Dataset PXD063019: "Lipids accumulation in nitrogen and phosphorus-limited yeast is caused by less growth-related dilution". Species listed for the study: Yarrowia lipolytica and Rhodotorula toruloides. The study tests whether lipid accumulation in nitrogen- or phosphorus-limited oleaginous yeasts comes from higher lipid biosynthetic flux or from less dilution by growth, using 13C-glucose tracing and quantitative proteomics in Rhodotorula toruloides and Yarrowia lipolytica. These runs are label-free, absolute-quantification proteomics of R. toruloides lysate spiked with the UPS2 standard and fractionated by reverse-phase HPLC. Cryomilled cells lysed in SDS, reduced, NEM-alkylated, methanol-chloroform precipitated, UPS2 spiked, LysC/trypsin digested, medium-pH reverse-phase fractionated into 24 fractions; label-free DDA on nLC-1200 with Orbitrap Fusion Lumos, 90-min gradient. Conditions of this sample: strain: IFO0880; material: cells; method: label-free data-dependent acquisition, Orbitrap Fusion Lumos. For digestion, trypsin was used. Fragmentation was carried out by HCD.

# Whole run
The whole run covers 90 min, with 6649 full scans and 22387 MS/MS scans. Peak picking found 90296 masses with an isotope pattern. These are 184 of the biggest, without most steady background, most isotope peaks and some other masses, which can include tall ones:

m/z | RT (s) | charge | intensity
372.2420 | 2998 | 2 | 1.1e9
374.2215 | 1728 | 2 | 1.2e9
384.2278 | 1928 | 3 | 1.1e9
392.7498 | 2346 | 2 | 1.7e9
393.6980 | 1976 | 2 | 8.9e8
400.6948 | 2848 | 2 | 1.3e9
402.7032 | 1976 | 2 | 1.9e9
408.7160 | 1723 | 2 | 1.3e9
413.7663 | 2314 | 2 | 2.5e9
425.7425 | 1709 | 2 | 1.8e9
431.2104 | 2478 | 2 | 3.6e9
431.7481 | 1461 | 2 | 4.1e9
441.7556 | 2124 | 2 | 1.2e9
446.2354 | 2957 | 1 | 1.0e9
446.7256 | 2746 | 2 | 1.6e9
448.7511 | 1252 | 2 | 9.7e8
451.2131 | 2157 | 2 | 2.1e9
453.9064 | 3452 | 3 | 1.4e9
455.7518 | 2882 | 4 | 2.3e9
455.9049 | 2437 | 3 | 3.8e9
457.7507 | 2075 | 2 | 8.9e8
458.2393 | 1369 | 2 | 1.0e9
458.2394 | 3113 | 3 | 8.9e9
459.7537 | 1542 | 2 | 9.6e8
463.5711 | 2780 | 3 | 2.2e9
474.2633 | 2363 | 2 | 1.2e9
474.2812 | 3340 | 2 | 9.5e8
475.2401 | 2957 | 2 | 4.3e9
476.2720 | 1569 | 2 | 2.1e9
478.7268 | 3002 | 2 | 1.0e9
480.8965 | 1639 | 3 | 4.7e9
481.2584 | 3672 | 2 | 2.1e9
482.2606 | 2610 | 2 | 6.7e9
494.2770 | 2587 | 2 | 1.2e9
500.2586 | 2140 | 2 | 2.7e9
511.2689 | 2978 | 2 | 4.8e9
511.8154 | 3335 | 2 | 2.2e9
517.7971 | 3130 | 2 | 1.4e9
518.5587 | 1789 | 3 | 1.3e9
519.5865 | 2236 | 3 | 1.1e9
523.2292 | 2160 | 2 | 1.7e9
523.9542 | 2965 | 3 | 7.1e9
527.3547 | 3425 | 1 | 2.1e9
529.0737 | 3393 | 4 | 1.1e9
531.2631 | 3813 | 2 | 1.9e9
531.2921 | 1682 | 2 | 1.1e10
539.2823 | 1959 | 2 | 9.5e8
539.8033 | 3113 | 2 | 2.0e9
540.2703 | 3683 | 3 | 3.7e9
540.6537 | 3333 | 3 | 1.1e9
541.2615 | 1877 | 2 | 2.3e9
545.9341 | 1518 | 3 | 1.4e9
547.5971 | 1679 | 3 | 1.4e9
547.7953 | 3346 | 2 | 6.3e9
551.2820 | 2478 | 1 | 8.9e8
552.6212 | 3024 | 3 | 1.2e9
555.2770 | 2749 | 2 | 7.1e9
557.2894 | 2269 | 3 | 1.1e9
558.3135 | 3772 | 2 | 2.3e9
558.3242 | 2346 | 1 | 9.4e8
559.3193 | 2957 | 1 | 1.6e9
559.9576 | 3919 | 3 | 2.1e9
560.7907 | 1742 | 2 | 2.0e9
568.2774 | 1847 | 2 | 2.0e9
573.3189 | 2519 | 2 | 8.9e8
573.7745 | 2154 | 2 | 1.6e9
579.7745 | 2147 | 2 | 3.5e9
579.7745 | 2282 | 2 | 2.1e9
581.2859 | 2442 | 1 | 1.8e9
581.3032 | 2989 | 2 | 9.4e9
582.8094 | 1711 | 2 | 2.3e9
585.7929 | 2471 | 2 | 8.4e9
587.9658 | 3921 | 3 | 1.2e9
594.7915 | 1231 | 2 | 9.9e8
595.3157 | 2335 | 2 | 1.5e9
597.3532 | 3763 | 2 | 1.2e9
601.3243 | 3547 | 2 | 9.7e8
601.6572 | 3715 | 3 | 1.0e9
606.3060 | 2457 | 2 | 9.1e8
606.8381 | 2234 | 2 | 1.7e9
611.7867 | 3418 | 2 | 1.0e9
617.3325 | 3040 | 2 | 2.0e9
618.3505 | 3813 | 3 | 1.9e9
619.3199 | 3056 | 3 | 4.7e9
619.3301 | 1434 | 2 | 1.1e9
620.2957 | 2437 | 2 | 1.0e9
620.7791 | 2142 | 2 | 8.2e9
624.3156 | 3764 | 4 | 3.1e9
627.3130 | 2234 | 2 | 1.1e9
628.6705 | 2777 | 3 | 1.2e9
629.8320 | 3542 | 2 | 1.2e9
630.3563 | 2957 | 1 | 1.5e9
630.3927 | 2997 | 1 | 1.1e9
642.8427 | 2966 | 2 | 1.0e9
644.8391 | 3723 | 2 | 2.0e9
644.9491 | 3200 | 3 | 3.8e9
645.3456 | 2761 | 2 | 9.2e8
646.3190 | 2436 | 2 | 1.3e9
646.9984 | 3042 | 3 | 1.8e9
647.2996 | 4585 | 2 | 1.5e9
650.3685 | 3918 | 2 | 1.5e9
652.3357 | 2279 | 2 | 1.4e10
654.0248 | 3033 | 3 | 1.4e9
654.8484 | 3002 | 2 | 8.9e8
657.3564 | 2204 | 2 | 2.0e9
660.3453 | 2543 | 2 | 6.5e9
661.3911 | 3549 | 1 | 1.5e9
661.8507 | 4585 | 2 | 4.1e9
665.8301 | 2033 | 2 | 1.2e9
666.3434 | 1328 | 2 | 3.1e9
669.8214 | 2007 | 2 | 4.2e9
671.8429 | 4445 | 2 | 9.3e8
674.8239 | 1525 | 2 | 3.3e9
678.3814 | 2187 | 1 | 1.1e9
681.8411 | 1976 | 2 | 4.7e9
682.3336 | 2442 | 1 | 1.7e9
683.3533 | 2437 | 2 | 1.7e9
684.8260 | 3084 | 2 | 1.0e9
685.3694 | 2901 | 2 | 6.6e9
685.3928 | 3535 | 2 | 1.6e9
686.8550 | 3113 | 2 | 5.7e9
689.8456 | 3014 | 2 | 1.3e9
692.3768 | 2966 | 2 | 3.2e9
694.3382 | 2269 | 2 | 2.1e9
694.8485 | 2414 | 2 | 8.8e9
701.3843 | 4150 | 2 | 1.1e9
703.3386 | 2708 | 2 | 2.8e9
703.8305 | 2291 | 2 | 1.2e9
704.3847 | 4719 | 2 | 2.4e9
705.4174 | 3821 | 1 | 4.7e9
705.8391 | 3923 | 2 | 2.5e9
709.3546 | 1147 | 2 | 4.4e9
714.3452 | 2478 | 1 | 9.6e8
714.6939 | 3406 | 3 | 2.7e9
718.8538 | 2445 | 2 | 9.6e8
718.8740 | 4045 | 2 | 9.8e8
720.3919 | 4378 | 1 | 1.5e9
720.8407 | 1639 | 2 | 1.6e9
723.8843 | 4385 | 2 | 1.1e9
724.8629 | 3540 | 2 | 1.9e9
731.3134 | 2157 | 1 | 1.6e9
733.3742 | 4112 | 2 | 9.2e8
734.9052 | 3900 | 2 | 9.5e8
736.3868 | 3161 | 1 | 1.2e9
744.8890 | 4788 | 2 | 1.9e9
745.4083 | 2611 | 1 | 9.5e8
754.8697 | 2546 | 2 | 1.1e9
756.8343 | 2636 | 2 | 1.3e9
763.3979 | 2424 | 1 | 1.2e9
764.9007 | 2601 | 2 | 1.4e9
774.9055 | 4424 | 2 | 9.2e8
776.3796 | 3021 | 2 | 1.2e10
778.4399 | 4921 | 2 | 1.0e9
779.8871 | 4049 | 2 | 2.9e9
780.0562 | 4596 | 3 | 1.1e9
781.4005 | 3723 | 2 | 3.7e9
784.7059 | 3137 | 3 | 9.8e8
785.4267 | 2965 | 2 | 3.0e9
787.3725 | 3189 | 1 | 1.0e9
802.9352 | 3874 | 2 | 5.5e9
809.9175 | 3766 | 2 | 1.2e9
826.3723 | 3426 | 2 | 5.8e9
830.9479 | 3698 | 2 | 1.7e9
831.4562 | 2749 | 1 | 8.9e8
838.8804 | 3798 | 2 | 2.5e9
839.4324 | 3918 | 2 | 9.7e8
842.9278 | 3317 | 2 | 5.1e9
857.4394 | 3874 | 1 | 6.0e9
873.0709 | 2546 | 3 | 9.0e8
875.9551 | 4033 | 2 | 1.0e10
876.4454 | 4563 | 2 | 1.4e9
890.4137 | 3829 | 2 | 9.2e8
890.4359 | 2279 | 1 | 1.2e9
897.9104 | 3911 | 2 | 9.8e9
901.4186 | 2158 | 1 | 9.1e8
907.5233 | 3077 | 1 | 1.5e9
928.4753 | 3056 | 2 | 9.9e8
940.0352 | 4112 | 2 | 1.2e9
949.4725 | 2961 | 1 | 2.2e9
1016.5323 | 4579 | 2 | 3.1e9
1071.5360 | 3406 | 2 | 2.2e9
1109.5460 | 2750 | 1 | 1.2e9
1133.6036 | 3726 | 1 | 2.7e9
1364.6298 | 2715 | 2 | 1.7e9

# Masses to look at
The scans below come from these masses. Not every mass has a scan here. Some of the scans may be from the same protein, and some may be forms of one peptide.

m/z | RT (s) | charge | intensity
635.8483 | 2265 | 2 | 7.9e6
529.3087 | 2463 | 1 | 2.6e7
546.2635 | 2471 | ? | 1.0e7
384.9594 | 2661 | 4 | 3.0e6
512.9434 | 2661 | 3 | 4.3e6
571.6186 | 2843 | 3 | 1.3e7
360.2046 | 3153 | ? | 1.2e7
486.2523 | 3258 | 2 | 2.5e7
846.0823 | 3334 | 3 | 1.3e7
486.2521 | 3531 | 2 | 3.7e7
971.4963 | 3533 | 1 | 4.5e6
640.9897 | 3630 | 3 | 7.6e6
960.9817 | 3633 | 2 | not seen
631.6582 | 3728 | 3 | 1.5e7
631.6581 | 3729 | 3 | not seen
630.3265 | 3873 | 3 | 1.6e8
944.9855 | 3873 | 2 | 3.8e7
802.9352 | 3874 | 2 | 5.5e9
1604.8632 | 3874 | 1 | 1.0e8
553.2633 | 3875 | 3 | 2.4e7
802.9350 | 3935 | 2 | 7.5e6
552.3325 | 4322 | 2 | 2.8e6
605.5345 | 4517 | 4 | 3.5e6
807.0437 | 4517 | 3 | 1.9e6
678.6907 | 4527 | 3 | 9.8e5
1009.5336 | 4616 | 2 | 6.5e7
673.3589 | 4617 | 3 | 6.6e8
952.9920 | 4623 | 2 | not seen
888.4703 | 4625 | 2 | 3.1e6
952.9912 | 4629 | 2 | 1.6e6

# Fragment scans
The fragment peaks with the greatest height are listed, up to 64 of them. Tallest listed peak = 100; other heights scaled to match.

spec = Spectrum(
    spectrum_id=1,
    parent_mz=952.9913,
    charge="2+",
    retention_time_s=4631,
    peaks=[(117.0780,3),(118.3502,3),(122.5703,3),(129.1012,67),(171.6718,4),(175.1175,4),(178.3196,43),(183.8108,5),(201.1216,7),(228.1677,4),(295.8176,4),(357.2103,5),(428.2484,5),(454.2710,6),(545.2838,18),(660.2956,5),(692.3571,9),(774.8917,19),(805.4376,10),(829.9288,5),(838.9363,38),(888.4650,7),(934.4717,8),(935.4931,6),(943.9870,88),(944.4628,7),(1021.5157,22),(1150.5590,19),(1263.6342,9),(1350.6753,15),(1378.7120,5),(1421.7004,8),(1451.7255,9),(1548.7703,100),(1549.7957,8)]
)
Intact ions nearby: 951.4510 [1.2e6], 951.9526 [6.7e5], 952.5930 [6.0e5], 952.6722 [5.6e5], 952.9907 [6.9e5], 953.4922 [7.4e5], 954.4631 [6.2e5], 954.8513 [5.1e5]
Call: EVKPTSIESEIFPAMAR (99%)
Source protein: mannose-1-phosphate guanylyltransferase (FGENESH: predicted gene_6.417, A0A061AYE4)
Fragment annotation: 175.1175 y1, 201.1216 a2, 357.2103 b3, 454.2710 b4, 545.2838 y5, 692.3571 y6, 774.8917 y14++, 805.4376 y7, 829.9288 y15-H2O++, 838.9363 y15++, 888.4650 y16++, 934.4717 y8, 943.9870 p-H2O++, 944.4628 p-NH3++, 1021.5157 y9, 1150.5590 y10, 1263.6342 y11, 1350.6753 y12, 1451.7255 y13, 1548.7703 y14

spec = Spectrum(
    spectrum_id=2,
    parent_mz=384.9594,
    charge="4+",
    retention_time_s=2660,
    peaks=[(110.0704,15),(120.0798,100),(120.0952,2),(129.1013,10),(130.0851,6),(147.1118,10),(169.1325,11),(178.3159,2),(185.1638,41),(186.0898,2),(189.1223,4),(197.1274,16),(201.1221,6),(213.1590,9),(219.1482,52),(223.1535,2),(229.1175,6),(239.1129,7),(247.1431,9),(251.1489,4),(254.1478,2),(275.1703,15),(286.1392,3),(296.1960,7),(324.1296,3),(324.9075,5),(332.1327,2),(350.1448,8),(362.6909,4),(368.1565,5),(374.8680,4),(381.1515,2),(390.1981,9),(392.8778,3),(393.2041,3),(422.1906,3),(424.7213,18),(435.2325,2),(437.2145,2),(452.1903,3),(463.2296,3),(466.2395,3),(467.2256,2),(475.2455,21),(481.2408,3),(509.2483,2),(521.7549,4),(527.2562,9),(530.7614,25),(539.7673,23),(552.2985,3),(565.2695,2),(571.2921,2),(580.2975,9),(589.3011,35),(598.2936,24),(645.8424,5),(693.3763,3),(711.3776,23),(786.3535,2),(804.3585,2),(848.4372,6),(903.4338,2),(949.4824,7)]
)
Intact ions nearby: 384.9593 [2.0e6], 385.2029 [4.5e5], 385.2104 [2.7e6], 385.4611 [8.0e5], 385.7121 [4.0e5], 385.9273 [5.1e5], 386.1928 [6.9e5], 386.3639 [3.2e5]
Call: FVLVETHLAHDGAK (99%)
Source protein: Thioredoxin family protein (FGENESH: predicted gene_5.563, A0A0K3CF02)
Fragment annotation: 110.0704 immonium H, 120.0798 immonium F, 129.1013 y1-H2O, 130.0851 y1-NH3, 147.1118 y1, 185.1638 int VL-CO, 201.1221 y2-NH3, 213.1590 int VL, 219.1482 a2, 223.1535 int HL-CO, 229.1175 int VE, 239.1129 int TH, 247.1431 b2, 251.1489 int HL, 275.1703 y3, 324.1296 int AHD, 350.1448 int ETH-H2O, 368.1565 int ETH, 381.1515 int AHDG, 390.1981 y4, 393.2041 y11+++, 424.7213 y8++, 437.2145 int LAHD, 466.2395 y9-H2O++, 467.2256 int VETH, 475.2455 y9++, 481.2408 int ETHL, 509.2483 y5-H2O, 527.2562 y5, 530.7614 y10-H2O++, 539.7673 y10++, 580.2975 y11-H2O++, 589.3011 y11++, 598.2936 y6, 645.8424 y12++, 711.3776 y7, 848.4372 y8, 949.4824 y9

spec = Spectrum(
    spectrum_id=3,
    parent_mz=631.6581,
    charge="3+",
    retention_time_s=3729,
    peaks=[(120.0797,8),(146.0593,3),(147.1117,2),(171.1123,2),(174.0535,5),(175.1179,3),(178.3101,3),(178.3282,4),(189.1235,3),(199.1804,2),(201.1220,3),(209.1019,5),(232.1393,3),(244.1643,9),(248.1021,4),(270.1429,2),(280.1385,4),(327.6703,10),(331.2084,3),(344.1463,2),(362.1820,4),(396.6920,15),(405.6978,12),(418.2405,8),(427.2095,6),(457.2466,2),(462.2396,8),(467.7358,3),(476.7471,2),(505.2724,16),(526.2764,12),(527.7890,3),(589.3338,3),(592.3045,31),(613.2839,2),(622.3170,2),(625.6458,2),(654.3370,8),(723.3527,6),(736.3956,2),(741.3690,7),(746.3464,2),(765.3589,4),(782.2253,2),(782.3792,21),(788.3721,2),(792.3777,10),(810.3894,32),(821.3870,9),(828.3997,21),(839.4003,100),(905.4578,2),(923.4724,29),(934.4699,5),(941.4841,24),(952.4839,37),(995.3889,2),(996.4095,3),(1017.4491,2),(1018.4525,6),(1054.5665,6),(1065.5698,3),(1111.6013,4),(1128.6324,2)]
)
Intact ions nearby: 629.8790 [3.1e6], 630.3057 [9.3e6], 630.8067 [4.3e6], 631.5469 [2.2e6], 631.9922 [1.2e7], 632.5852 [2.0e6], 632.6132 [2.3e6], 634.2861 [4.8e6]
Call: AHAFVQSSIIGW[+3.9949]SSSVGR (90%)
Source protein: mannose-1-phosphate guanylyltransferase (FGENESH: predicted gene_6.417, A0A061AYE4)
Fragment annotation: 120.0797 immonium F, 171.1123 int IG, 175.1179 y1, 201.1220 int SI, 209.1019 b2, 232.1393 y2, 248.1021 int GW[+3.9949], 280.1385 b3, 327.6703 b6++, 331.2084 y3, 362.1820 b7-H2O++, 405.6978 b8-H2O++, 418.2405 y4, 427.2095 b4, 462.2396 b9-H2O++, 467.7358 y9-H2O++, 476.7471 y9++, 505.2724 y5, 526.2764 b5, 527.7890 b10++, 592.3045 y6, 654.3370 b6, 723.3527 b7-H2O, 741.3690 b7, 765.3589 y7-NH3, 782.3792 y7, 810.3894 b8-H2O, 821.3870 y8-H2O, 828.3997 b8, 839.4003 y8, 923.4724 b9-H2O, 934.4699 y9-H2O, 941.4841 b9, 952.4839 y9, 1054.5665 b10, 1065.5698 y10, 1111.6013 b11

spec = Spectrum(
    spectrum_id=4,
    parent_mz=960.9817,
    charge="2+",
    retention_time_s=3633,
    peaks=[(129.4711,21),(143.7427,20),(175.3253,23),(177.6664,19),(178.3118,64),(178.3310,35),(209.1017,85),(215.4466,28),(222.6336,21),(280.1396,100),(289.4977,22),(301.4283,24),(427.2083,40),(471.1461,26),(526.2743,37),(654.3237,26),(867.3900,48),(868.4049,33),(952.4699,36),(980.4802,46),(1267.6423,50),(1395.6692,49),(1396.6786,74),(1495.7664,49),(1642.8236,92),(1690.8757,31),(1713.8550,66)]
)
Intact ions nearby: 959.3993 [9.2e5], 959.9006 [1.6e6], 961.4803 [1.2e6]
Call: AHAFVQSSIIGW[+31.9898]SSSVGR (35%); else none of these (65%)
Source protein: mannose-1-phosphate guanylyltransferase (FGENESH: predicted gene_6.417, A0A061AYE4), if the peptide is right
Fragment annotation: 209.1017 b2, 280.1396 b3, 427.2083 b4, 526.2743 b5, 654.3237 b6, 867.3900 y8, 952.4699 p-NH3++, 980.4802 y9, 1267.6423 y12, 1395.6692 y13, 1396.6786 y13 13C

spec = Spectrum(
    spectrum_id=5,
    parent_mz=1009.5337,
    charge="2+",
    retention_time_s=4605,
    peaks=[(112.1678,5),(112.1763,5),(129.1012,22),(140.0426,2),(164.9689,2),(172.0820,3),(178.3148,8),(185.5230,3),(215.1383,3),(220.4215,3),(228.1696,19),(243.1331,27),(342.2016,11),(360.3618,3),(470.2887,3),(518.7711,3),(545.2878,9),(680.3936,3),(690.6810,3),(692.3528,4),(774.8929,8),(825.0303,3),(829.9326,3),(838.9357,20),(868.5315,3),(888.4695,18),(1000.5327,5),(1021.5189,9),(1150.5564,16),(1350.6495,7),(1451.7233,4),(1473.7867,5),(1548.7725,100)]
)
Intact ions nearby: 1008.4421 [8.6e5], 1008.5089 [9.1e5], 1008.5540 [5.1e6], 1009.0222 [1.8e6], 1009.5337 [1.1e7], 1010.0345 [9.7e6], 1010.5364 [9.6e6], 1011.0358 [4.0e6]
Against scan 1, the neutral mass is about 113.08 Da heavier. The peaks in common include scan 1's y9, y10, y12, y13, y14, y14++, y15++ and y16++. Shifted by that mass: that scan's b3 to 470.2887 (b4 here).
Call: IEVKPTSIESEIFPAMAR (99%)
Source protein: mannose-1-phosphate guanylyltransferase (FGENESH: predicted gene_6.417, A0A061AYE4)
Fragment annotation: 215.1383 a2, 228.1696 int VK, 243.1331 b2, 342.2016 b3, 470.2887 b4, 545.2878 y5, 692.3528 y6, 774.8929 y14++, 829.9326 y15-H2O++, 838.9357 y15++, 888.4695 y16++, 1000.5327 p-H2O++, 1021.5189 y9, 1150.5564 y10, 1350.6495 y12, 1451.7233 y13, 1473.7867 b13, 1548.7725 y14

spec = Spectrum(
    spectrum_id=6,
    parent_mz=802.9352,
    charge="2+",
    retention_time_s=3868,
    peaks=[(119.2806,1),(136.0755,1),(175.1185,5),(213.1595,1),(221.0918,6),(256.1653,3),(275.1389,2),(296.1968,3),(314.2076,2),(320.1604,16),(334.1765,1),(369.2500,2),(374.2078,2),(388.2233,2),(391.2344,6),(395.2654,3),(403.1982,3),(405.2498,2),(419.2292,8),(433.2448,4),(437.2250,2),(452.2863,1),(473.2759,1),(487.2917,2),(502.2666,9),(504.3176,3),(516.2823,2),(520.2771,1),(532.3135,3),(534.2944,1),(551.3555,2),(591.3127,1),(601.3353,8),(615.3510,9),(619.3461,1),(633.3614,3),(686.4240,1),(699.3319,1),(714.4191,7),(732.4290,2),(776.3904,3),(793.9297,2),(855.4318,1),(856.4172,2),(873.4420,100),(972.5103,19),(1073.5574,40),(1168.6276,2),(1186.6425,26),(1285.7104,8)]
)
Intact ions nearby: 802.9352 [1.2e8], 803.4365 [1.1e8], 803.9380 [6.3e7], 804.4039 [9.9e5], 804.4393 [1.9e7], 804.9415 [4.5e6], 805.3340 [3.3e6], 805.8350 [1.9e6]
Call: YGVVLTVPGQSTIDR (99%)
Source protein: mannose-1-phosphate guanylyltransferase (FGENESH: predicted gene_6.417, A0A061AYE4)
Fragment annotation: 136.0755 immonium Y, 175.1185 y1, 213.1595 int VL, 221.0918 b2, 256.1653 int GVV, 296.1968 int VLT-H2O, 314.2076 int VLT, 320.1604 b3, 369.2500 int GVVL, 391.2344 a4, 419.2292 b4, 437.2250 y8++, 504.3176 a5, 532.3135 b5, 591.3127 y5, 615.3510 b6-H2O, 633.3614 b6, 714.4191 b7-H2O, 732.4290 b7, 776.3904 y7, 793.9297 p-H2O++, 855.4318 y8-H2O, 856.4172 y8-NH3, 873.4420 y8, 972.5103 y9, 1073.5574 y10, 1168.6276 y11-H2O, 1186.6425 y11, 1285.7104 y12

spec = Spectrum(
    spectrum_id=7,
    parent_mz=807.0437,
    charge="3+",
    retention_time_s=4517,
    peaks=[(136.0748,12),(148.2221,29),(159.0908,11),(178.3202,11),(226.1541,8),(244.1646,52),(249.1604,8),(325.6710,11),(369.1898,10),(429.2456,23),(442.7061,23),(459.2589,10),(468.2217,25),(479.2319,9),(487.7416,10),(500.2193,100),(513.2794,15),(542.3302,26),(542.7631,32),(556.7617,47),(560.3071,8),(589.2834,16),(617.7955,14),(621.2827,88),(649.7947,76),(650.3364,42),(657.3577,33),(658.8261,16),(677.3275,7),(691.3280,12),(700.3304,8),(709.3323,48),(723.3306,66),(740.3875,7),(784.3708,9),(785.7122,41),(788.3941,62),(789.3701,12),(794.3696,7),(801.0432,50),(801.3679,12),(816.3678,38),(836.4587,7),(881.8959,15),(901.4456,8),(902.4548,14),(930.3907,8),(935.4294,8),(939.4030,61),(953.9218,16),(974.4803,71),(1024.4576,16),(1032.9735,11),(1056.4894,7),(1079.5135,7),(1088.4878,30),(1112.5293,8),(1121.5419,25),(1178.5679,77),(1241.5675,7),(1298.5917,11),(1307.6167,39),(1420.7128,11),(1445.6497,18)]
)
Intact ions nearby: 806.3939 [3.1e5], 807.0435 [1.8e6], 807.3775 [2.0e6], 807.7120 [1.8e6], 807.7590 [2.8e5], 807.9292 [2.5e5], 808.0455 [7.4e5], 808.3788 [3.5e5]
Call: DRQLHSM[+15.9949]DLEGFWMDIGQPK (99%)
Source protein: mannose-1-phosphate guanylyltransferase (FGENESH: predicted gene_6.417, A0A061AYE4)
Fragment annotation: 159.0908 immonium W, 226.1541 y2-H2O, 244.1646 y2, 325.6710 b5++, 369.1898 b6++, 429.2456 y4, 442.7061 b7++, 479.2319 y8-NH3++, 487.7416 y8++, 500.2193 b8++, 513.2794 b4, 542.3302 y5, 556.7617 b9++, 621.2827 b10++, 649.7947 b11++, 650.3364 b5, 657.3577 y6, 723.3306 b12++, 785.7122 p-CH4SO+++, 788.3941 y7, 801.0432 p-H2O+++, 801.3679 p-NH3+++, 816.3678 b13++, 881.8959 b14++, 930.3907 b15-H2O++, 935.4294 b8-CH4SO, 939.4030 b15++, 953.9218 y16++, 974.4803 y8, 1024.4576 b17++, 1088.4878 b18++, 1112.5293 b9, 1121.5419 y9, 1178.5679 y10, 1241.5675 b10, 1298.5917 b11, 1307.6167 y11, 1420.7128 y12, 1445.6497 b12

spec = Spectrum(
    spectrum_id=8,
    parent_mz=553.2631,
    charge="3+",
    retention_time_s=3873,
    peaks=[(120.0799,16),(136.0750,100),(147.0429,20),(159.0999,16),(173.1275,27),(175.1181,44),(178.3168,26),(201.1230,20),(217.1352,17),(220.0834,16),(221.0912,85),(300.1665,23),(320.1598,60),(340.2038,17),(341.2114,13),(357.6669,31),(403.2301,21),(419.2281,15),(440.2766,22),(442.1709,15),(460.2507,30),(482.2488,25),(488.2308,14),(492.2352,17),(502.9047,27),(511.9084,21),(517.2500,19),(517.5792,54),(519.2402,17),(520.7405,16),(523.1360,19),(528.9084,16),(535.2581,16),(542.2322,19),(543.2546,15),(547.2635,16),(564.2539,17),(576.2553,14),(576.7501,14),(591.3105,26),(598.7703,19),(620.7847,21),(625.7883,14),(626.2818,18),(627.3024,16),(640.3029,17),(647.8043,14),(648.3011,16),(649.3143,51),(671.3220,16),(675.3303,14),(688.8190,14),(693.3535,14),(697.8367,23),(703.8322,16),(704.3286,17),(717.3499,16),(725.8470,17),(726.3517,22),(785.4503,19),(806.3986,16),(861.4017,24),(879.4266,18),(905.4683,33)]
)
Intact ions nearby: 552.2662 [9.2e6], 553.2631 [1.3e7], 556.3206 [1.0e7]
Call: unidentified

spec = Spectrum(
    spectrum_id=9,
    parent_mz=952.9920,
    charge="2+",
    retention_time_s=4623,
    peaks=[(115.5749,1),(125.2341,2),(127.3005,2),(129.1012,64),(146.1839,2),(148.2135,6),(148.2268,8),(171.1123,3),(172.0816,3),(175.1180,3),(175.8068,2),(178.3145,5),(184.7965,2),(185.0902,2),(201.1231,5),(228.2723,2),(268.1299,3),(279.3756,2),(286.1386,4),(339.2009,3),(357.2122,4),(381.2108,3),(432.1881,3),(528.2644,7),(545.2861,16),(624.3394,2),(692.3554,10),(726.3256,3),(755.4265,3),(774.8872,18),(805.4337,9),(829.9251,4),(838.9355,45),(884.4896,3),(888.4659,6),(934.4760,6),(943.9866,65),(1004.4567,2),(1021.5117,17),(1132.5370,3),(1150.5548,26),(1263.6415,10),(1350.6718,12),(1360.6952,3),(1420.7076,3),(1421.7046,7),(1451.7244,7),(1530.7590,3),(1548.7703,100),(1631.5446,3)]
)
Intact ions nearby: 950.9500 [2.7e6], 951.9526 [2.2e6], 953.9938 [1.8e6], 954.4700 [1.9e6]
The same precursor as scan 1 and at about the same time. The peaks in common include that scan's y10, y11, y12, y13, y14, y14++, y15++ and y16++.
Call: EVKPTSIESEIFPAMAR (99%)
Source protein: mannose-1-phosphate guanylyltransferase (FGENESH: predicted gene_6.417, A0A061AYE4)
Fragment annotation: 175.1180 y1, 201.1231 a2, 268.1299 int PTS-H2O, 286.1386 int PTS, 339.2009 b3-H2O, 357.2122 b3, 528.2644 y5-NH3, 545.2861 y5, 624.3394 b6-H2O, 692.3554 y6, 755.4265 b7, 774.8872 y14++, 805.4337 y7, 829.9251 y15-H2O++, 838.9355 y15++, 888.4659 y16++, 934.4760 y8, 943.9866 p-H2O++, 1021.5117 y9, 1132.5370 y10-H2O, 1150.5548 y10, 1263.6415 y11, 1350.6718 y12, 1360.6952 b12, 1451.7244 y13, 1530.7590 y14-H2O, 1548.7703 y14

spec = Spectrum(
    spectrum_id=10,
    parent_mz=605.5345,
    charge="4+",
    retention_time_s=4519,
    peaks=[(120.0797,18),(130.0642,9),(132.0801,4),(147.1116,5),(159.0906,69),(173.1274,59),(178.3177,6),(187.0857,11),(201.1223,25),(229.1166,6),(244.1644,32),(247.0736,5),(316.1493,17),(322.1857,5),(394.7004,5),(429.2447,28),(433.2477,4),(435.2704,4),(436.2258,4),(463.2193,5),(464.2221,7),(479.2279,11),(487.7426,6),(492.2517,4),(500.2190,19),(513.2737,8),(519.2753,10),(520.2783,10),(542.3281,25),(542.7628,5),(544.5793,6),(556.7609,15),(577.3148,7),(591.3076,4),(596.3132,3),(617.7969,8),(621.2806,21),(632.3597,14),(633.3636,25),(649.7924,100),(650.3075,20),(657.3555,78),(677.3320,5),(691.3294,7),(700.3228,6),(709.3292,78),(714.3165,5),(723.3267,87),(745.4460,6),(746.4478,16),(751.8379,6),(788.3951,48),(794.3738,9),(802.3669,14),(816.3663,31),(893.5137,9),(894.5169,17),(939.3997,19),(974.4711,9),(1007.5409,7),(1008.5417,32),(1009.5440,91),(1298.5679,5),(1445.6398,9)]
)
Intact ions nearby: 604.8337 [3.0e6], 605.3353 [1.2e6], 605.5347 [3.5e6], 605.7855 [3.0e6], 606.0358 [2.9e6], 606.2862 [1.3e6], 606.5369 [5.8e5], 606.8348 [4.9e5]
Same neutral mass as scan 7, at another charge and at about the same time. The peaks in common include scan 7's b15++, y2, y4, y5, y6, y7, y8 and y8++.
Call: DRQLHSM[+15.9949]DLEGFWMDIGQPK (99%)
Source protein: mannose-1-phosphate guanylyltransferase (FGENESH: predicted gene_6.417, A0A061AYE4)
Fragment annotation: 120.0797 immonium F, 147.1116 y1, 159.0906 immonium W, 229.1166 int DL, 244.1644 y2, 247.0736 int MD, 394.7004 y7++, 429.2447 y4, 479.2279 y8-NH3++, 487.7426 y8++, 500.2190 b8++, 513.2737 b4, 542.3281 y5, 544.5793 b13+++, 556.7609 b9++, 621.2806 b10++, 649.7924 b11++, 657.3555 y6, 714.3165 b12-H2O++, 723.3267 b12++, 788.3951 y7, 816.3663 b13++, 939.3997 b15++, 974.4711 y8, 1298.5679 b11, 1445.6398 b12
Another precursor seems to contribute: SIDFILSGEVK [z=2] - 201.1223 b2, 316.1493 b3, 463.2193 b4, 519.2753 y5, 632.3597 y6, 745.4460 y7, 1007.5409 y9

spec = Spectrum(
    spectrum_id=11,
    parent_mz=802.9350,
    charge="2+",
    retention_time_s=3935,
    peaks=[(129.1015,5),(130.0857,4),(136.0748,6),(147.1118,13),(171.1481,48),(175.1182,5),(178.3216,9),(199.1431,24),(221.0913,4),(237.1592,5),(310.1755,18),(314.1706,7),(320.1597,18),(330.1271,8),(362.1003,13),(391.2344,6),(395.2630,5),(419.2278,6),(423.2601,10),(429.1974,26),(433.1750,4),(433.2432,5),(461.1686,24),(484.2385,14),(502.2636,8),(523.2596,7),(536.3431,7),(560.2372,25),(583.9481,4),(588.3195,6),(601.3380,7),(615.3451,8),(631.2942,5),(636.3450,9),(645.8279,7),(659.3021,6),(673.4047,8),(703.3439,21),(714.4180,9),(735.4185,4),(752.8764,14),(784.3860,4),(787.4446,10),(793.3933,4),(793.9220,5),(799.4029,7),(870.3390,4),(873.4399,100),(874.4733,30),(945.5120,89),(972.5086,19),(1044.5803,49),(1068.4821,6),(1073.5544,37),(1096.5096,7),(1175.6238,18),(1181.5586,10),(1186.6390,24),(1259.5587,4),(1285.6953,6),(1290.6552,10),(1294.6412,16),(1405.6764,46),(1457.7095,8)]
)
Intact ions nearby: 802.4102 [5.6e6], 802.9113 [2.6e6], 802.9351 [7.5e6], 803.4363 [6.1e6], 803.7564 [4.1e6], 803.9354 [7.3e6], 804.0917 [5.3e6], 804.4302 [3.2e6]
The same precursor as scan 6. The peaks in common include that scan's b2, b3, b4, y1, y8, y9, y10 and y11.
Call: YGVVLTVPGQSTIDR (99%)
Source protein: mannose-1-phosphate guanylyltransferase (FGENESH: predicted gene_6.417, A0A061AYE4)
Fragment annotation: 136.0748 immonium Y, 175.1182 y1, 221.0913 b2, 320.1597 b3, 391.2344 a4, 419.2278 b4, 615.3451 b6-H2O, 714.4180 b7-H2O, 793.9220 p-H2O++, 873.4399 y8, 972.5086 y9, 1073.5544 y10, 1186.6390 y11

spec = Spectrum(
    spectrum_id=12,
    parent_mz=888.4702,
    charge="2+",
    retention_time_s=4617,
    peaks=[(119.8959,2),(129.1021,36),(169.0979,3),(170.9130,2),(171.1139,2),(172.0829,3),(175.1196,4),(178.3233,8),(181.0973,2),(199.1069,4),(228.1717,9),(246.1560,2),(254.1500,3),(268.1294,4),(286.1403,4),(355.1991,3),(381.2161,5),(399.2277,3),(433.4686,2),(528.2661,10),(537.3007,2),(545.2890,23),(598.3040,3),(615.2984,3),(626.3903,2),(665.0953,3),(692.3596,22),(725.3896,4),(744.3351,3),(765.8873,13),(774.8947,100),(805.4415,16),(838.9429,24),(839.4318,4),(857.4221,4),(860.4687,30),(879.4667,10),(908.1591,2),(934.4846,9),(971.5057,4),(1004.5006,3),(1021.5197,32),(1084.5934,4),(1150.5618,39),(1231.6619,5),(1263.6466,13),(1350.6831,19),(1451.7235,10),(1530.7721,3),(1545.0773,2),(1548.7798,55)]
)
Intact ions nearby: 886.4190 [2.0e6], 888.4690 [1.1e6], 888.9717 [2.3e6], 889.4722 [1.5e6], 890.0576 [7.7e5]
Relative to scan 1, the neutral mass is about 129.04 Da lighter. Recurring here: that scan's y9, y10, y11, y12, y13, y14, y14++ and y15++. Moved by the same mass: scan 1's b3 to 228.1717 (b2 here).
Call: VKPTSIESEIFPAMAR (99%)
Source protein: mannose-1-phosphate guanylyltransferase (FGENESH: predicted gene_6.417, A0A061AYE4)
Fragment annotation: 169.0979 int PA, 171.1139 int PT-CO, 175.1196 y1, 181.0973 int PT-H2O, 199.1069 int PT, 228.1717 b2, 246.1560 y2, 268.1294 int PTS-H2O, 286.1403 int PTS, 399.2277 int PTSI, 528.2661 y5-NH3, 545.2890 y5, 615.2984 int PTSIES, 626.3903 b6, 692.3596 y6, 774.8947 y14++, 805.4415 y7, 838.9429 y15++, 879.4667 p-H2O++, 934.4846 y8, 971.5057 b9, 1004.5006 y9-NH3, 1021.5197 y9, 1084.5934 b10, 1150.5618 y10, 1231.6619 b11, 1263.6466 y11, 1350.6831 y12, 1451.7235 y13, 1548.7798 y14

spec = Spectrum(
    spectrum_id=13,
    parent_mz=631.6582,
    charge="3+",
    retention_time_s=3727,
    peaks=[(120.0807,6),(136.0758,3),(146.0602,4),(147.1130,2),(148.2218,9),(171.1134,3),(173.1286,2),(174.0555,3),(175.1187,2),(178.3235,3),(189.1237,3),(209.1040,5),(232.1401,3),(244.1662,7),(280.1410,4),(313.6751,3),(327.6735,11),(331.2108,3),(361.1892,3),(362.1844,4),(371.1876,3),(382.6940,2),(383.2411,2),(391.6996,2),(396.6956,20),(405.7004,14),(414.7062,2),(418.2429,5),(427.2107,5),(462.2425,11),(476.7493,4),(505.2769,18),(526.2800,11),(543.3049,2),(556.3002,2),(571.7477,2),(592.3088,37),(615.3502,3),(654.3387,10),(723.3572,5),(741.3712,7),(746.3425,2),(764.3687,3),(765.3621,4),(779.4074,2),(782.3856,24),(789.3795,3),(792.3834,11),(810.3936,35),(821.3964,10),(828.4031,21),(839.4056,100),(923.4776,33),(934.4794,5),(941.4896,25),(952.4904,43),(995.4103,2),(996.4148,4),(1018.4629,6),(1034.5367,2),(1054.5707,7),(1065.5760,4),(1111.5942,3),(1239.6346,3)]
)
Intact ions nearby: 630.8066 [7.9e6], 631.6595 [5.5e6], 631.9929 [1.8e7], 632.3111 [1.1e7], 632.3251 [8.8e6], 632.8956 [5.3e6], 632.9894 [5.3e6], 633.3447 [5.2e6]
Same precursor as scan 3 and at about the same time. The peaks in common include that scan's y4, y5, y6, y7, y8, y9, y9++ and y10.
Call: AHAFVQSSIIGW[+3.9949]SSSVGR (90%)
Source protein: mannose-1-phosphate guanylyltransferase (FGENESH: predicted gene_6.417, A0A061AYE4)
Fragment annotation: 120.0807 immonium F, 171.1134 int IG, 175.1187 y1, 209.1040 b2, 232.1401 y2, 280.1410 b3, 327.6735 b6++, 331.2108 y3, 361.1892 int IGW[+3.9949], 362.1844 b7-H2O++, 371.1876 b7++, 382.6940 y7-H2O++, 391.6996 y7++, 405.7004 b8-H2O++, 414.7062 b8++, 418.2429 y4, 427.2107 b4, 462.2425 b9-H2O++, 476.7493 y9++, 505.2769 y5, 526.2800 b5, 556.3002 b11++, 592.3088 y6, 654.3387 b6, 723.3572 b7-H2O, 741.3712 b7, 764.3687 y7-H2O, 765.3621 y7-NH3, 782.3856 y7, 810.3936 b8-H2O, 821.3964 y8-H2O, 828.4031 b8, 839.4056 y8, 923.4776 b9-H2O, 934.4794 y9-H2O, 941.4896 b9, 952.4904 y9, 1054.5707 b10, 1065.5760 y10, 1111.5942 b11, 1239.6346 y12

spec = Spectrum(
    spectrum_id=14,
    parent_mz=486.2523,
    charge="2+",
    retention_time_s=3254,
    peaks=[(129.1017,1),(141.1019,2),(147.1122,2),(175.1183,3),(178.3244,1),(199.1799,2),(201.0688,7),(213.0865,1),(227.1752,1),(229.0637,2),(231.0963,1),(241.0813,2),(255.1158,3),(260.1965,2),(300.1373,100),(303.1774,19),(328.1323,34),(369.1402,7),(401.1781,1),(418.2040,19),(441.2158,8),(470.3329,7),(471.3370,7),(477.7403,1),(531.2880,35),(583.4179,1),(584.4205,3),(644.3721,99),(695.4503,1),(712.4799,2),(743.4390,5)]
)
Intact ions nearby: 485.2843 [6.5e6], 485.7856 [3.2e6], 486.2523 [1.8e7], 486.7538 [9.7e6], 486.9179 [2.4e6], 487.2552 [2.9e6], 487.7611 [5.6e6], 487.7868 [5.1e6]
Call: C[+125.0477]VLLDGAR (99%)
Source protein: mannose-1-phosphate guanylyltransferase (FGENESH: predicted gene_6.417, A0A061AYE4)
Fragment annotation: 175.1183 y1, 199.1799 int LL-CO, 201.0688 a1, 227.1752 int LL, 300.1373 a2, 303.1774 y3, 328.1323 b2, 401.1781 y4-NH3, 418.2040 y4, 441.2158 b3, 477.7403 p-NH3++, 531.2880 y5, 644.3721 y6, 743.4390 y7

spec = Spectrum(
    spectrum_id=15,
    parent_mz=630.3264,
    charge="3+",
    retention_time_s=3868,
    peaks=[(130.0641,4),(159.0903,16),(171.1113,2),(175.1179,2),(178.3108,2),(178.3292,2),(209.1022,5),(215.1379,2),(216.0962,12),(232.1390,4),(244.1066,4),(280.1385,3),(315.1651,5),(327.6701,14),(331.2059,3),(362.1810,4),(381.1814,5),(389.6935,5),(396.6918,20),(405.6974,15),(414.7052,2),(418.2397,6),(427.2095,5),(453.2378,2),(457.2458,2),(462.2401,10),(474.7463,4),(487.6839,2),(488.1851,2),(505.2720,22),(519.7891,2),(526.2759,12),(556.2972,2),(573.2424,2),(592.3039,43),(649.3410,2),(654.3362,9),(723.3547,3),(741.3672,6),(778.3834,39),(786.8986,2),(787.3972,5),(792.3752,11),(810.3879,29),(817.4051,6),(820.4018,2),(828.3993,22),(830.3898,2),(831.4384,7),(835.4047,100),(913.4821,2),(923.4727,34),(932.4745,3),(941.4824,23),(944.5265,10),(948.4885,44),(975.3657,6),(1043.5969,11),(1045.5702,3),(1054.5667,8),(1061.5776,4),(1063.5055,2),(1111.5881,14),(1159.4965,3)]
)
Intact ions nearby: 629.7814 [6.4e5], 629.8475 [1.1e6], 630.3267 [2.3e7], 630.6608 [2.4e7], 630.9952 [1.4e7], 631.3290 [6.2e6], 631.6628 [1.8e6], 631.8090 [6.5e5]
Compared with scan 3, the neutral mass is about 4.00 Da lighter. Recurring here: scan 3's b10, b11, y1, y2, y3, y4, y5 and y6. Moved by the same mass, divided by the ion's charge: scan 3's y7 to 778.3834, y8 to 835.4047, y9 to 948.4885, y9++ to 474.7463, y10 to 1061.5776.
Call: AHAFVQSSIIGWSSSVGR (99%)
Source protein: mannose-1-phosphate guanylyltransferase (FGENESH: predicted gene_6.417, A0A061AYE4)
Fragment annotation: 159.0903 immonium W, 171.1113 int IG, 175.1179 y1, 209.1022 b2, 216.0962 int QS, 232.1390 y2, 244.1066 int GW, 280.1385 b3, 315.1651 int VQS, 327.6701 b6++, 331.2059 y3, 362.1810 b7-H2O++, 381.1814 y7-NH3++, 389.6935 y7++, 405.6974 b8-H2O++, 414.7052 b8++, 418.2397 y4, 427.2095 b4, 462.2401 b9-H2O++, 474.7463 y9++, 505.2720 y5, 526.2759 b5, 556.2972 b11++, 592.3039 y6, 649.3410 b12++, 654.3362 b6, 723.3547 b7-H2O, 741.3672 b7, 778.3834 y7, 810.3879 b8-H2O, 828.3993 b8, 835.4047 y8, 913.4821 a9, 923.4727 b9-H2O, 941.4824 b9, 948.4885 y9, 1054.5667 b10, 1061.5776 y10, 1111.5881 b11

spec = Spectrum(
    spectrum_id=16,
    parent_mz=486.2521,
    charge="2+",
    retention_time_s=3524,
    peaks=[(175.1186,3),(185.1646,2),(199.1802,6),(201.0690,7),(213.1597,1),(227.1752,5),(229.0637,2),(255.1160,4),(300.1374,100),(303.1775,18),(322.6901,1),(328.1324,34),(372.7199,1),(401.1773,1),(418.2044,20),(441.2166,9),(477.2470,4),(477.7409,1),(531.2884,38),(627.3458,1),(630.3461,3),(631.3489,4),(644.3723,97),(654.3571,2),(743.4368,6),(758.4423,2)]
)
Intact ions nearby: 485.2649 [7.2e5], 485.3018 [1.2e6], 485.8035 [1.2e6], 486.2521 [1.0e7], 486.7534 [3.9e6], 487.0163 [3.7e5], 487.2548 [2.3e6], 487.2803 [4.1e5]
Same precursor as scan 14, but 4 min later. Shared peaks include that scan's b2, b3, y1, y3, y4, y5, y6 and y7.
Call: C[+125.0477]VLLDGAR (99%)
Source protein: mannose-1-phosphate guanylyltransferase (FGENESH: predicted gene_6.417, A0A061AYE4)
Fragment annotation: 175.1186 y1, 185.1646 int VL-CO, 199.1802 int LL-CO, 201.0690 a1, 213.1597 int VL, 227.1752 int LL, 300.1374 a2, 303.1775 y3, 322.6901 y6++, 328.1324 b2, 401.1773 y4-NH3, 418.2044 y4, 441.2166 b3, 477.2470 p-H2O++, 477.7409 p-NH3++, 531.2884 y5, 627.3458 y6-NH3, 644.3723 y6, 743.4368 y7

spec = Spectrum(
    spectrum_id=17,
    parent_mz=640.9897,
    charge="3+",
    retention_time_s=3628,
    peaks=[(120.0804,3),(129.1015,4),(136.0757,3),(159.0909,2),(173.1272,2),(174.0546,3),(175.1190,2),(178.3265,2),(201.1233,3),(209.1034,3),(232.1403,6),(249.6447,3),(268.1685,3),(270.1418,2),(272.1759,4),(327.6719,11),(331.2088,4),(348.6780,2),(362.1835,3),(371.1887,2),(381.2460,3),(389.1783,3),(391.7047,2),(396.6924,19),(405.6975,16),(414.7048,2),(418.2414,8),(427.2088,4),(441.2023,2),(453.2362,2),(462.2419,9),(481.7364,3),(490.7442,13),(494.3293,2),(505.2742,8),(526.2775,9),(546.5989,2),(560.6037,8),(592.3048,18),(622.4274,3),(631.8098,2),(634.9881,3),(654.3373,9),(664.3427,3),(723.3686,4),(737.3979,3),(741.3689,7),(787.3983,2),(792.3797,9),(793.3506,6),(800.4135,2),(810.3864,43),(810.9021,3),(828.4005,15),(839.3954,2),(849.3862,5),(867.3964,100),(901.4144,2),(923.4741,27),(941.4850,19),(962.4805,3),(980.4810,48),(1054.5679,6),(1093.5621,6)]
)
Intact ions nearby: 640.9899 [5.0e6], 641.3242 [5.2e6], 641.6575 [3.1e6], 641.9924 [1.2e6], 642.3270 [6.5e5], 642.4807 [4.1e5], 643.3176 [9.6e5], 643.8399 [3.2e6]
Relative to scan 15, this peptide measures about 31.99 Da heavier. Shared peaks include that scan's b9, b10, y1, y2, y3, y4, y5 and y6. Moved by the same mass, divided by the ion's charge: that scan's y8 to 867.3964, y9 to 980.4810, y9++ to 490.7442, y10 to 1093.5621.
Call: AHAFVQSSIIGW[+31.9898]SSSVGR (90%)
Source protein: mannose-1-phosphate guanylyltransferase (FGENESH: predicted gene_6.417, A0A061AYE4)
Fragment annotation: 120.0804 immonium F, 159.0909 immonium W, 173.1272 int SI-CO, 175.1190 y1, 201.1233 int SI, 209.1034 b2, 232.1403 y2, 327.6719 b6++, 331.2088 y3, 362.1835 b7-H2O++, 371.1887 b7++, 414.7048 b8++, 418.2414 y4, 427.2088 b4, 462.2419 b9-H2O++, 481.7364 y9-H2O++, 490.7442 y9++, 505.2742 y5, 526.2775 b5, 592.3048 y6, 634.9881 p-H2O+++, 654.3373 b6, 741.3689 b7, 793.3506 y7-NH3, 828.4005 b8, 849.3862 y8-H2O, 867.3964 y8, 923.4741 b9-H2O, 941.4850 b9, 980.4810 y9, 1054.5679 b10, 1093.5621 y10

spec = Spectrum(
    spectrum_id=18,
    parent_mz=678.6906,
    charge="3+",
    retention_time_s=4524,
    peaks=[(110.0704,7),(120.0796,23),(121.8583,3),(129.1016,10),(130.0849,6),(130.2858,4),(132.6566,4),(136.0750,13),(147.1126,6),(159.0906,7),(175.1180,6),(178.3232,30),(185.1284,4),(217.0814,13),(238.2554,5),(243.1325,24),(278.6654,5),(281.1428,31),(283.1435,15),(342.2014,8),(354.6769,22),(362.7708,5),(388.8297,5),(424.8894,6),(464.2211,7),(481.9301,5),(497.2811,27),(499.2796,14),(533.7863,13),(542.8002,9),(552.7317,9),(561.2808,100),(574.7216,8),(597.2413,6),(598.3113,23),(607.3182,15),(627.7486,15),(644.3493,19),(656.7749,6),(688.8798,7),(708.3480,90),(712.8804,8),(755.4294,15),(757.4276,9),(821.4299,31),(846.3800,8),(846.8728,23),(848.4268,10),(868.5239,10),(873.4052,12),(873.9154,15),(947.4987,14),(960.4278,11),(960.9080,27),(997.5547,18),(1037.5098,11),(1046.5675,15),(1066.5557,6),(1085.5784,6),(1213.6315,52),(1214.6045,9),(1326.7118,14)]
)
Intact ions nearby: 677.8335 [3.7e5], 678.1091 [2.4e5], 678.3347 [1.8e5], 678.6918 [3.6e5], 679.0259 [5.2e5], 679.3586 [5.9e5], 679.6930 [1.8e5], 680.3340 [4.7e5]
Compared with scan 5, this peptide measures about 16.00 Da heavier. The peaks in common include that scan's b2 and b3. Moved by the same mass: scan 5's y5 to 561.2808, y6 to 708.3480, y9 to 1037.5098.
Call: IEVKPTSIESEIFPAM[+15.9949]AR (99%)
Source protein: mannose-1-phosphate guanylyltransferase (FGENESH: predicted gene_6.417, A0A061AYE4)
Fragment annotation: 120.0796 immonium F, 175.1180 y1, 217.0814 int ES, 243.1325 b2, 281.1428 y5++, 342.2014 b3, 354.6769 y6++, 464.2211 y4, 497.2811 y5-CH4SO, 499.2796 b9++, 533.7863 b10-H2O++, 542.8002 b10++, 561.2808 y5, 598.3113 b11-H2O++, 607.3182 b11++, 644.3493 y6-CH4SO, 708.3480 y6, 755.4294 b7, 821.4299 y7, 868.5239 b8, 997.5547 b9, 1037.5098 y9, 1213.6315 b11, 1326.7118 b12

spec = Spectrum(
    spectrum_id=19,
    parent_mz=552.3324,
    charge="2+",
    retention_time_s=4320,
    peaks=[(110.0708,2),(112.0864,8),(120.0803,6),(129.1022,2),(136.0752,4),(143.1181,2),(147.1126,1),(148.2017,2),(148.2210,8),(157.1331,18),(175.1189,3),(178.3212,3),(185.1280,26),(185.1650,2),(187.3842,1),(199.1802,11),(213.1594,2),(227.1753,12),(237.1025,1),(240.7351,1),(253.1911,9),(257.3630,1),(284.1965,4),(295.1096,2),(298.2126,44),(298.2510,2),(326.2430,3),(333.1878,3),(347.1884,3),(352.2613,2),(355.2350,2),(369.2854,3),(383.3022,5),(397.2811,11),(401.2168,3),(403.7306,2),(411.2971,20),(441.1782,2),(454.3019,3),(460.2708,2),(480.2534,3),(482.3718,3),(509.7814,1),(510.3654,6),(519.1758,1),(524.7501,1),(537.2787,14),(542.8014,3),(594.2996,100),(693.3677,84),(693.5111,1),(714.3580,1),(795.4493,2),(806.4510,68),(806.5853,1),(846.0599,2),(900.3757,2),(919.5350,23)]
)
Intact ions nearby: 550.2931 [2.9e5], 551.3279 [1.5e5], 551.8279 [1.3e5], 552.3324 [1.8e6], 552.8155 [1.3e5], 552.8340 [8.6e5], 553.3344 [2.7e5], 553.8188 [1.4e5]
Call: ALILVGGFGTR (99%)
Source protein: mannose-1-phosphate guanylyltransferase (FGENESH: predicted gene_6.417, A0A061AYE4)
Fragment annotation: 112.0864 immonium R-NH3, 120.0803 immonium F, 157.1331 a2, 175.1189 y1, 185.1280 b2, 185.1650 int LV-CO, 199.1802 int LI-CO, 213.1594 int LV, 227.1753 int LI, 298.2126 b3, 326.2430 int ILV, 333.1878 y3, 347.1884 y7++, 383.3022 a4, 403.7306 y8++, 411.2971 b4, 460.2708 y9++, 480.2534 y4, 482.3718 a5, 510.3654 b5, 537.2787 y5, 594.2996 y6, 693.3677 y7, 806.4510 y8, 919.5350 y9

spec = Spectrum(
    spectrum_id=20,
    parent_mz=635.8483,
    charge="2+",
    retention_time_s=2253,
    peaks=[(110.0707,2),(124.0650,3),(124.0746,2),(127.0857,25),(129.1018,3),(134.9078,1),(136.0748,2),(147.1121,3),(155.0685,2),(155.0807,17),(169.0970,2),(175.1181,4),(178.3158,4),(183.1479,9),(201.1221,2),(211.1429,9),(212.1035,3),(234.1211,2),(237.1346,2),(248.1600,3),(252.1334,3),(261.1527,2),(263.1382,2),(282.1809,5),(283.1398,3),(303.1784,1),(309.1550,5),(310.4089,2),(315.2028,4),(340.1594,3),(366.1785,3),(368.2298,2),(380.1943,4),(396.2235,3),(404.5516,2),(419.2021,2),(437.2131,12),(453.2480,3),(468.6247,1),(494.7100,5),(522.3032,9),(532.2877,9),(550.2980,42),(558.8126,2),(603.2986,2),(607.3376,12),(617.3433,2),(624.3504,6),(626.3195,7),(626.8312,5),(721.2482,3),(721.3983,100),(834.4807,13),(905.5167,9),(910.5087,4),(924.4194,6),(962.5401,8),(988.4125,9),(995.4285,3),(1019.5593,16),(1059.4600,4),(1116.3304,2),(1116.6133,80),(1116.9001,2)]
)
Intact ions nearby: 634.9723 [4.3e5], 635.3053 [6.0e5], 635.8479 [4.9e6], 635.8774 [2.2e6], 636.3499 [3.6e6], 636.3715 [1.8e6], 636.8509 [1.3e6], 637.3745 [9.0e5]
Call: GPPGGALPPPTGPR (99%)
Source protein: RHTO0S02e14642g1_1 (RHTO0S_02e14642g, A0A061APZ1)
Fragment annotation: 127.0857 a2, 155.0807 b2, 175.1181 y1, 183.1479 int LP-CO, 211.1429 int LP, 212.1035 int PGG, 234.1211 b3-H2O, 252.1334 b3, 282.1809 int ALP, 283.1398 int PGGA, 309.1550 b4, 366.1785 b5, 380.1943 int PPGGA, 396.2235 int PGGAL, 419.2021 b6-H2O, 437.2131 b6, 522.3032 a7, 532.2877 b7-H2O, 550.2980 b7, 558.8126 y12++, 607.3376 y13++, 624.3504 y6, 721.3983 y7, 834.4807 y8, 905.5167 y9, 962.5401 y10, 1019.5593 y11, 1116.6133 y12

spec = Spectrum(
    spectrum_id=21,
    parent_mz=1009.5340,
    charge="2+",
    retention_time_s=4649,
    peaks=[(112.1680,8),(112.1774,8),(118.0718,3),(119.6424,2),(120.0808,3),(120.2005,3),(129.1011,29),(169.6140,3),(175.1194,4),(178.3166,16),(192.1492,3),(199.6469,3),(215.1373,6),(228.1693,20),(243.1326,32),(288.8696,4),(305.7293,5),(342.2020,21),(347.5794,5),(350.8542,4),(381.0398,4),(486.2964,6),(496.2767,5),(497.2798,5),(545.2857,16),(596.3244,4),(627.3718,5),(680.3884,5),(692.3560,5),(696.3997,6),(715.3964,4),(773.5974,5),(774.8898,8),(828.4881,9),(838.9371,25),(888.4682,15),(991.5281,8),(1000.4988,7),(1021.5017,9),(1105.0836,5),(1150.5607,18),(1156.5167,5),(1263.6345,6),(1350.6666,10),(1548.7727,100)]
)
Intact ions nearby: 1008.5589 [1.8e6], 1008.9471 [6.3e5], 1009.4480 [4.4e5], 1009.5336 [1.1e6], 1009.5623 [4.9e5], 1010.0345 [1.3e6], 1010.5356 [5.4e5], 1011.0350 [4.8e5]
Same precursor as scan 5. The peaks in common include scan 5's y6, y9, y10, y12, y14, y14++, y15++ and y16++.
Call: IEVKPTSIESEIFPAMAR (99%)
Source protein: mannose-1-phosphate guanylyltransferase (FGENESH: predicted gene_6.417, A0A061AYE4)
Fragment annotation: 120.0808 immonium F, 175.1194 y1, 215.1373 a2, 228.1693 int VK, 243.1326 b2, 342.2020 b3, 545.2857 y5, 692.3560 y6, 774.8898 y14++, 838.9371 y15++, 888.4682 y16++, 1021.5017 y9, 1150.5607 y10, 1263.6345 y11, 1350.6666 y12, 1548.7727 y14

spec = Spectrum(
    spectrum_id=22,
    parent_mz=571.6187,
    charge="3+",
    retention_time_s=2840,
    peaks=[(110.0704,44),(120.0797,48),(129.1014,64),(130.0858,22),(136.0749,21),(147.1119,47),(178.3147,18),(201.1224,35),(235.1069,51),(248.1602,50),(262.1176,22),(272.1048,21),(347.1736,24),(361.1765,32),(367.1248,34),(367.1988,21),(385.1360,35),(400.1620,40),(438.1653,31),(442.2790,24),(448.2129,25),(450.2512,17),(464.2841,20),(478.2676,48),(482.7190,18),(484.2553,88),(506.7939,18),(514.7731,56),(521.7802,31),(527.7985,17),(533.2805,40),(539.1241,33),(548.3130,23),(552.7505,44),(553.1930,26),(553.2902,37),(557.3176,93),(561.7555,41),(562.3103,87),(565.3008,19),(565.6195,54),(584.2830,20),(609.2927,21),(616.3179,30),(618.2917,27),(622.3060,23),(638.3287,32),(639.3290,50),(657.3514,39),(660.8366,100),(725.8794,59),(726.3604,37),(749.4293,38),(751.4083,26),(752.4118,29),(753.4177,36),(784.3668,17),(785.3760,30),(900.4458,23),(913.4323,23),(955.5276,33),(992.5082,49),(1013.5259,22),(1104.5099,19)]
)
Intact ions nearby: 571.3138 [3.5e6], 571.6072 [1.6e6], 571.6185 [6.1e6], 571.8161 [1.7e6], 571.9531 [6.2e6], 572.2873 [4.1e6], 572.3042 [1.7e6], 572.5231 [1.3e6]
Call: DFHLAHGGEGTIMVTK (99%)
Source protein: mannose-1-phosphate guanylyltransferase (FGENESH: predicted gene_6.417, A0A061AYE4)
Fragment annotation: 110.0704 immonium H, 120.0797 immonium F, 129.1014 y1-H2O, 130.0858 y1-NH3, 147.1119 y1, 235.1069 a2, 248.1602 y2, 361.1765 b6++, 400.1620 b3, 478.2676 y4, 482.7190 b9++, 484.2553 y14+++, 533.2805 y15+++, 552.7505 b11-H2O++, 561.7555 b11++, 565.6195 p-H2O+++, 584.2830 b5, 609.2927 b12-H2O++, 618.2917 b12++, 657.3514 y13++, 725.8794 y14++, 749.4293 y7, 992.5082 y10

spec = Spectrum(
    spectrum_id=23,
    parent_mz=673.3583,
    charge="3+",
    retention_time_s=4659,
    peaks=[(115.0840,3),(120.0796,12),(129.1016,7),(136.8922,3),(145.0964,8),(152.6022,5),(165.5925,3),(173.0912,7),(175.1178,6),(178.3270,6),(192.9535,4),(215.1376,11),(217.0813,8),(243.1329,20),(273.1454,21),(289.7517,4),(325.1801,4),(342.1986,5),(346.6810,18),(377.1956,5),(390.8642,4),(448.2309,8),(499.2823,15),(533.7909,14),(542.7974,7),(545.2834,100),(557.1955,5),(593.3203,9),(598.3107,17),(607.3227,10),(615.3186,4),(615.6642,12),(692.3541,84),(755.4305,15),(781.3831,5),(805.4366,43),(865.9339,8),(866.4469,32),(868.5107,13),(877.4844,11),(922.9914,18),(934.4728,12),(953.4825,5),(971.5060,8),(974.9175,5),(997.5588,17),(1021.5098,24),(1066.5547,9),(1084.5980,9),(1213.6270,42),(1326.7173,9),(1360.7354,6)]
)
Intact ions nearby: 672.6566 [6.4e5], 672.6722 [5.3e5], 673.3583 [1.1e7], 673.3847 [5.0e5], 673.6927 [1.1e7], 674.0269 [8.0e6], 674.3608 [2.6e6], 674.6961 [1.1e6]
Same neutral mass as scan 5, at another charge. Recurring here: that scan's b2, b3, y5, y6 and y9.
Call: IEVKPTSIESEIFPAMAR (99%)
Source protein: mannose-1-phosphate guanylyltransferase (FGENESH: predicted gene_6.417, A0A061AYE4)
Fragment annotation: 120.0796 immonium F, 175.1178 y1, 215.1376 a2, 217.0813 int ES, 243.1329 b2, 273.1454 y5++, 342.1986 b3, 346.6810 y6++, 377.1956 y3, 448.2309 y4, 499.2823 b9++, 533.7909 b10-H2O++, 542.7974 b10++, 545.2834 y5, 598.3107 b11-H2O++, 607.3227 b11++, 692.3541 y6, 755.4305 b7, 805.4366 y7, 868.5107 b8, 934.4728 y8, 997.5588 b9, 1021.5098 y9, 1084.5980 b10, 1213.6270 b11, 1326.7173 b12

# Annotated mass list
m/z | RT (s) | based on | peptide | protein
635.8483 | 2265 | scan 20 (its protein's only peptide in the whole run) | GPPGGALPPPTGPR | RHTO0S02e14642g1_1 (A0A061APZ1) (rests on one peptide)
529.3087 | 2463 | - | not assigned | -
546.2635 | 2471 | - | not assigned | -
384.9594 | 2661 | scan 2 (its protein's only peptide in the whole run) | FVLVETHLAHDGAK | Thioredoxin family protein (A0A0K3CF02) (rests on one peptide)
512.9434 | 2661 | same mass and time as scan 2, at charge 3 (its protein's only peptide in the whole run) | FVLVETHLAHDGAK | Thioredoxin family protein (A0A0K3CF02) (rests on one peptide)
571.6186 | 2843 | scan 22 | DFHLAHGGEGTIMVTK | mannose-1-phosphate guanylyltransferase (A0A061AYE4)
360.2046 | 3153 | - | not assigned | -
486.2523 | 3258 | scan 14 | C[+125.0477]VLLDGAR | mannose-1-phosphate guanylyltransferase (A0A061AYE4)
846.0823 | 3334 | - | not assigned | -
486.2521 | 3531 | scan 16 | C[+125.0477]VLLDGAR | mannose-1-phosphate guanylyltransferase (A0A061AYE4)
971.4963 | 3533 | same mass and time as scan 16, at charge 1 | C[+125.0477]VLLDGAR | mannose-1-phosphate guanylyltransferase (A0A061AYE4)
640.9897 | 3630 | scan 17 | AHAFVQSSIIGW[+31.9898]SSSVGR | mannose-1-phosphate guanylyltransferase (A0A061AYE4)
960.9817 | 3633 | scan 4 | AHAFVQSSIIGW[+31.9898]SSSVGR (only a guess) | mannose-1-phosphate guanylyltransferase (A0A061AYE4), if the peptide is right
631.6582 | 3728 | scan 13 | AHAFVQSSIIGW[+3.9949]SSSVGR | mannose-1-phosphate guanylyltransferase (A0A061AYE4)
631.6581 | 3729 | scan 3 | AHAFVQSSIIGW[+3.9949]SSSVGR | mannose-1-phosphate guanylyltransferase (A0A061AYE4)
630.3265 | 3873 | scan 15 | AHAFVQSSIIGWSSSVGR | mannose-1-phosphate guanylyltransferase (A0A061AYE4)
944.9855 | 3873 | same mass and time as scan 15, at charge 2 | AHAFVQSSIIGWSSSVGR | mannose-1-phosphate guanylyltransferase (A0A061AYE4)
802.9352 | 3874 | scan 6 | YGVVLTVPGQSTIDR | mannose-1-phosphate guanylyltransferase (A0A061AYE4)
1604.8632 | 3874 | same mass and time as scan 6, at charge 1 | YGVVLTVPGQSTIDR | mannose-1-phosphate guanylyltransferase (A0A061AYE4)
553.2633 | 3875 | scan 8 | not assigned | -
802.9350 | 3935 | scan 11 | YGVVLTVPGQSTIDR | mannose-1-phosphate guanylyltransferase (A0A061AYE4)
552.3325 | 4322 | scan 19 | ALILVGGFGTR | mannose-1-phosphate guanylyltransferase (A0A061AYE4)
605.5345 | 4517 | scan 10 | DRQLHSM[+15.9949]DLEGFWMDIGQPK | mannose-1-phosphate guanylyltransferase (A0A061AYE4)
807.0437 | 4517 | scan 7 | DRQLHSM[+15.9949]DLEGFWMDIGQPK | mannose-1-phosphate guanylyltransferase (A0A061AYE4)
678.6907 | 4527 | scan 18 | IEVKPTSIESEIFPAM[+15.9949]AR | mannose-1-phosphate guanylyltransferase (A0A061AYE4)
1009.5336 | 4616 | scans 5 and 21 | IEVKPTSIESEIFPAMAR | mannose-1-phosphate guanylyltransferase (A0A061AYE4)
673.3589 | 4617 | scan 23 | IEVKPTSIESEIFPAMAR | mannose-1-phosphate guanylyltransferase (A0A061AYE4)
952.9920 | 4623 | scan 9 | EVKPTSIESEIFPAMAR | mannose-1-phosphate guanylyltransferase (A0A061AYE4)
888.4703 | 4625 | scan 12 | VKPTSIESEIFPAMAR | mannose-1-phosphate guanylyltransferase (A0A061AYE4)
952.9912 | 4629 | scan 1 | EVKPTSIESEIFPAMAR | mannose-1-phosphate guanylyltransferase (A0A061AYE4)

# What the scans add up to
- Scans 1, 3, 5, 6, 7, 9, 10, 11, 12, 13, 14, 15, 16, 17, 18, 19, 21, 22 and 23: 9 peptides of mannose-1-phosphate guanylyltransferase (FGENESH: predicted gene_6.417, A0A061AYE4). These scans cover residues 7-17, 126-141, 148-162, 190-227, 297-304 and 307-324 of its 368 residues. Scan 4 may belong here too.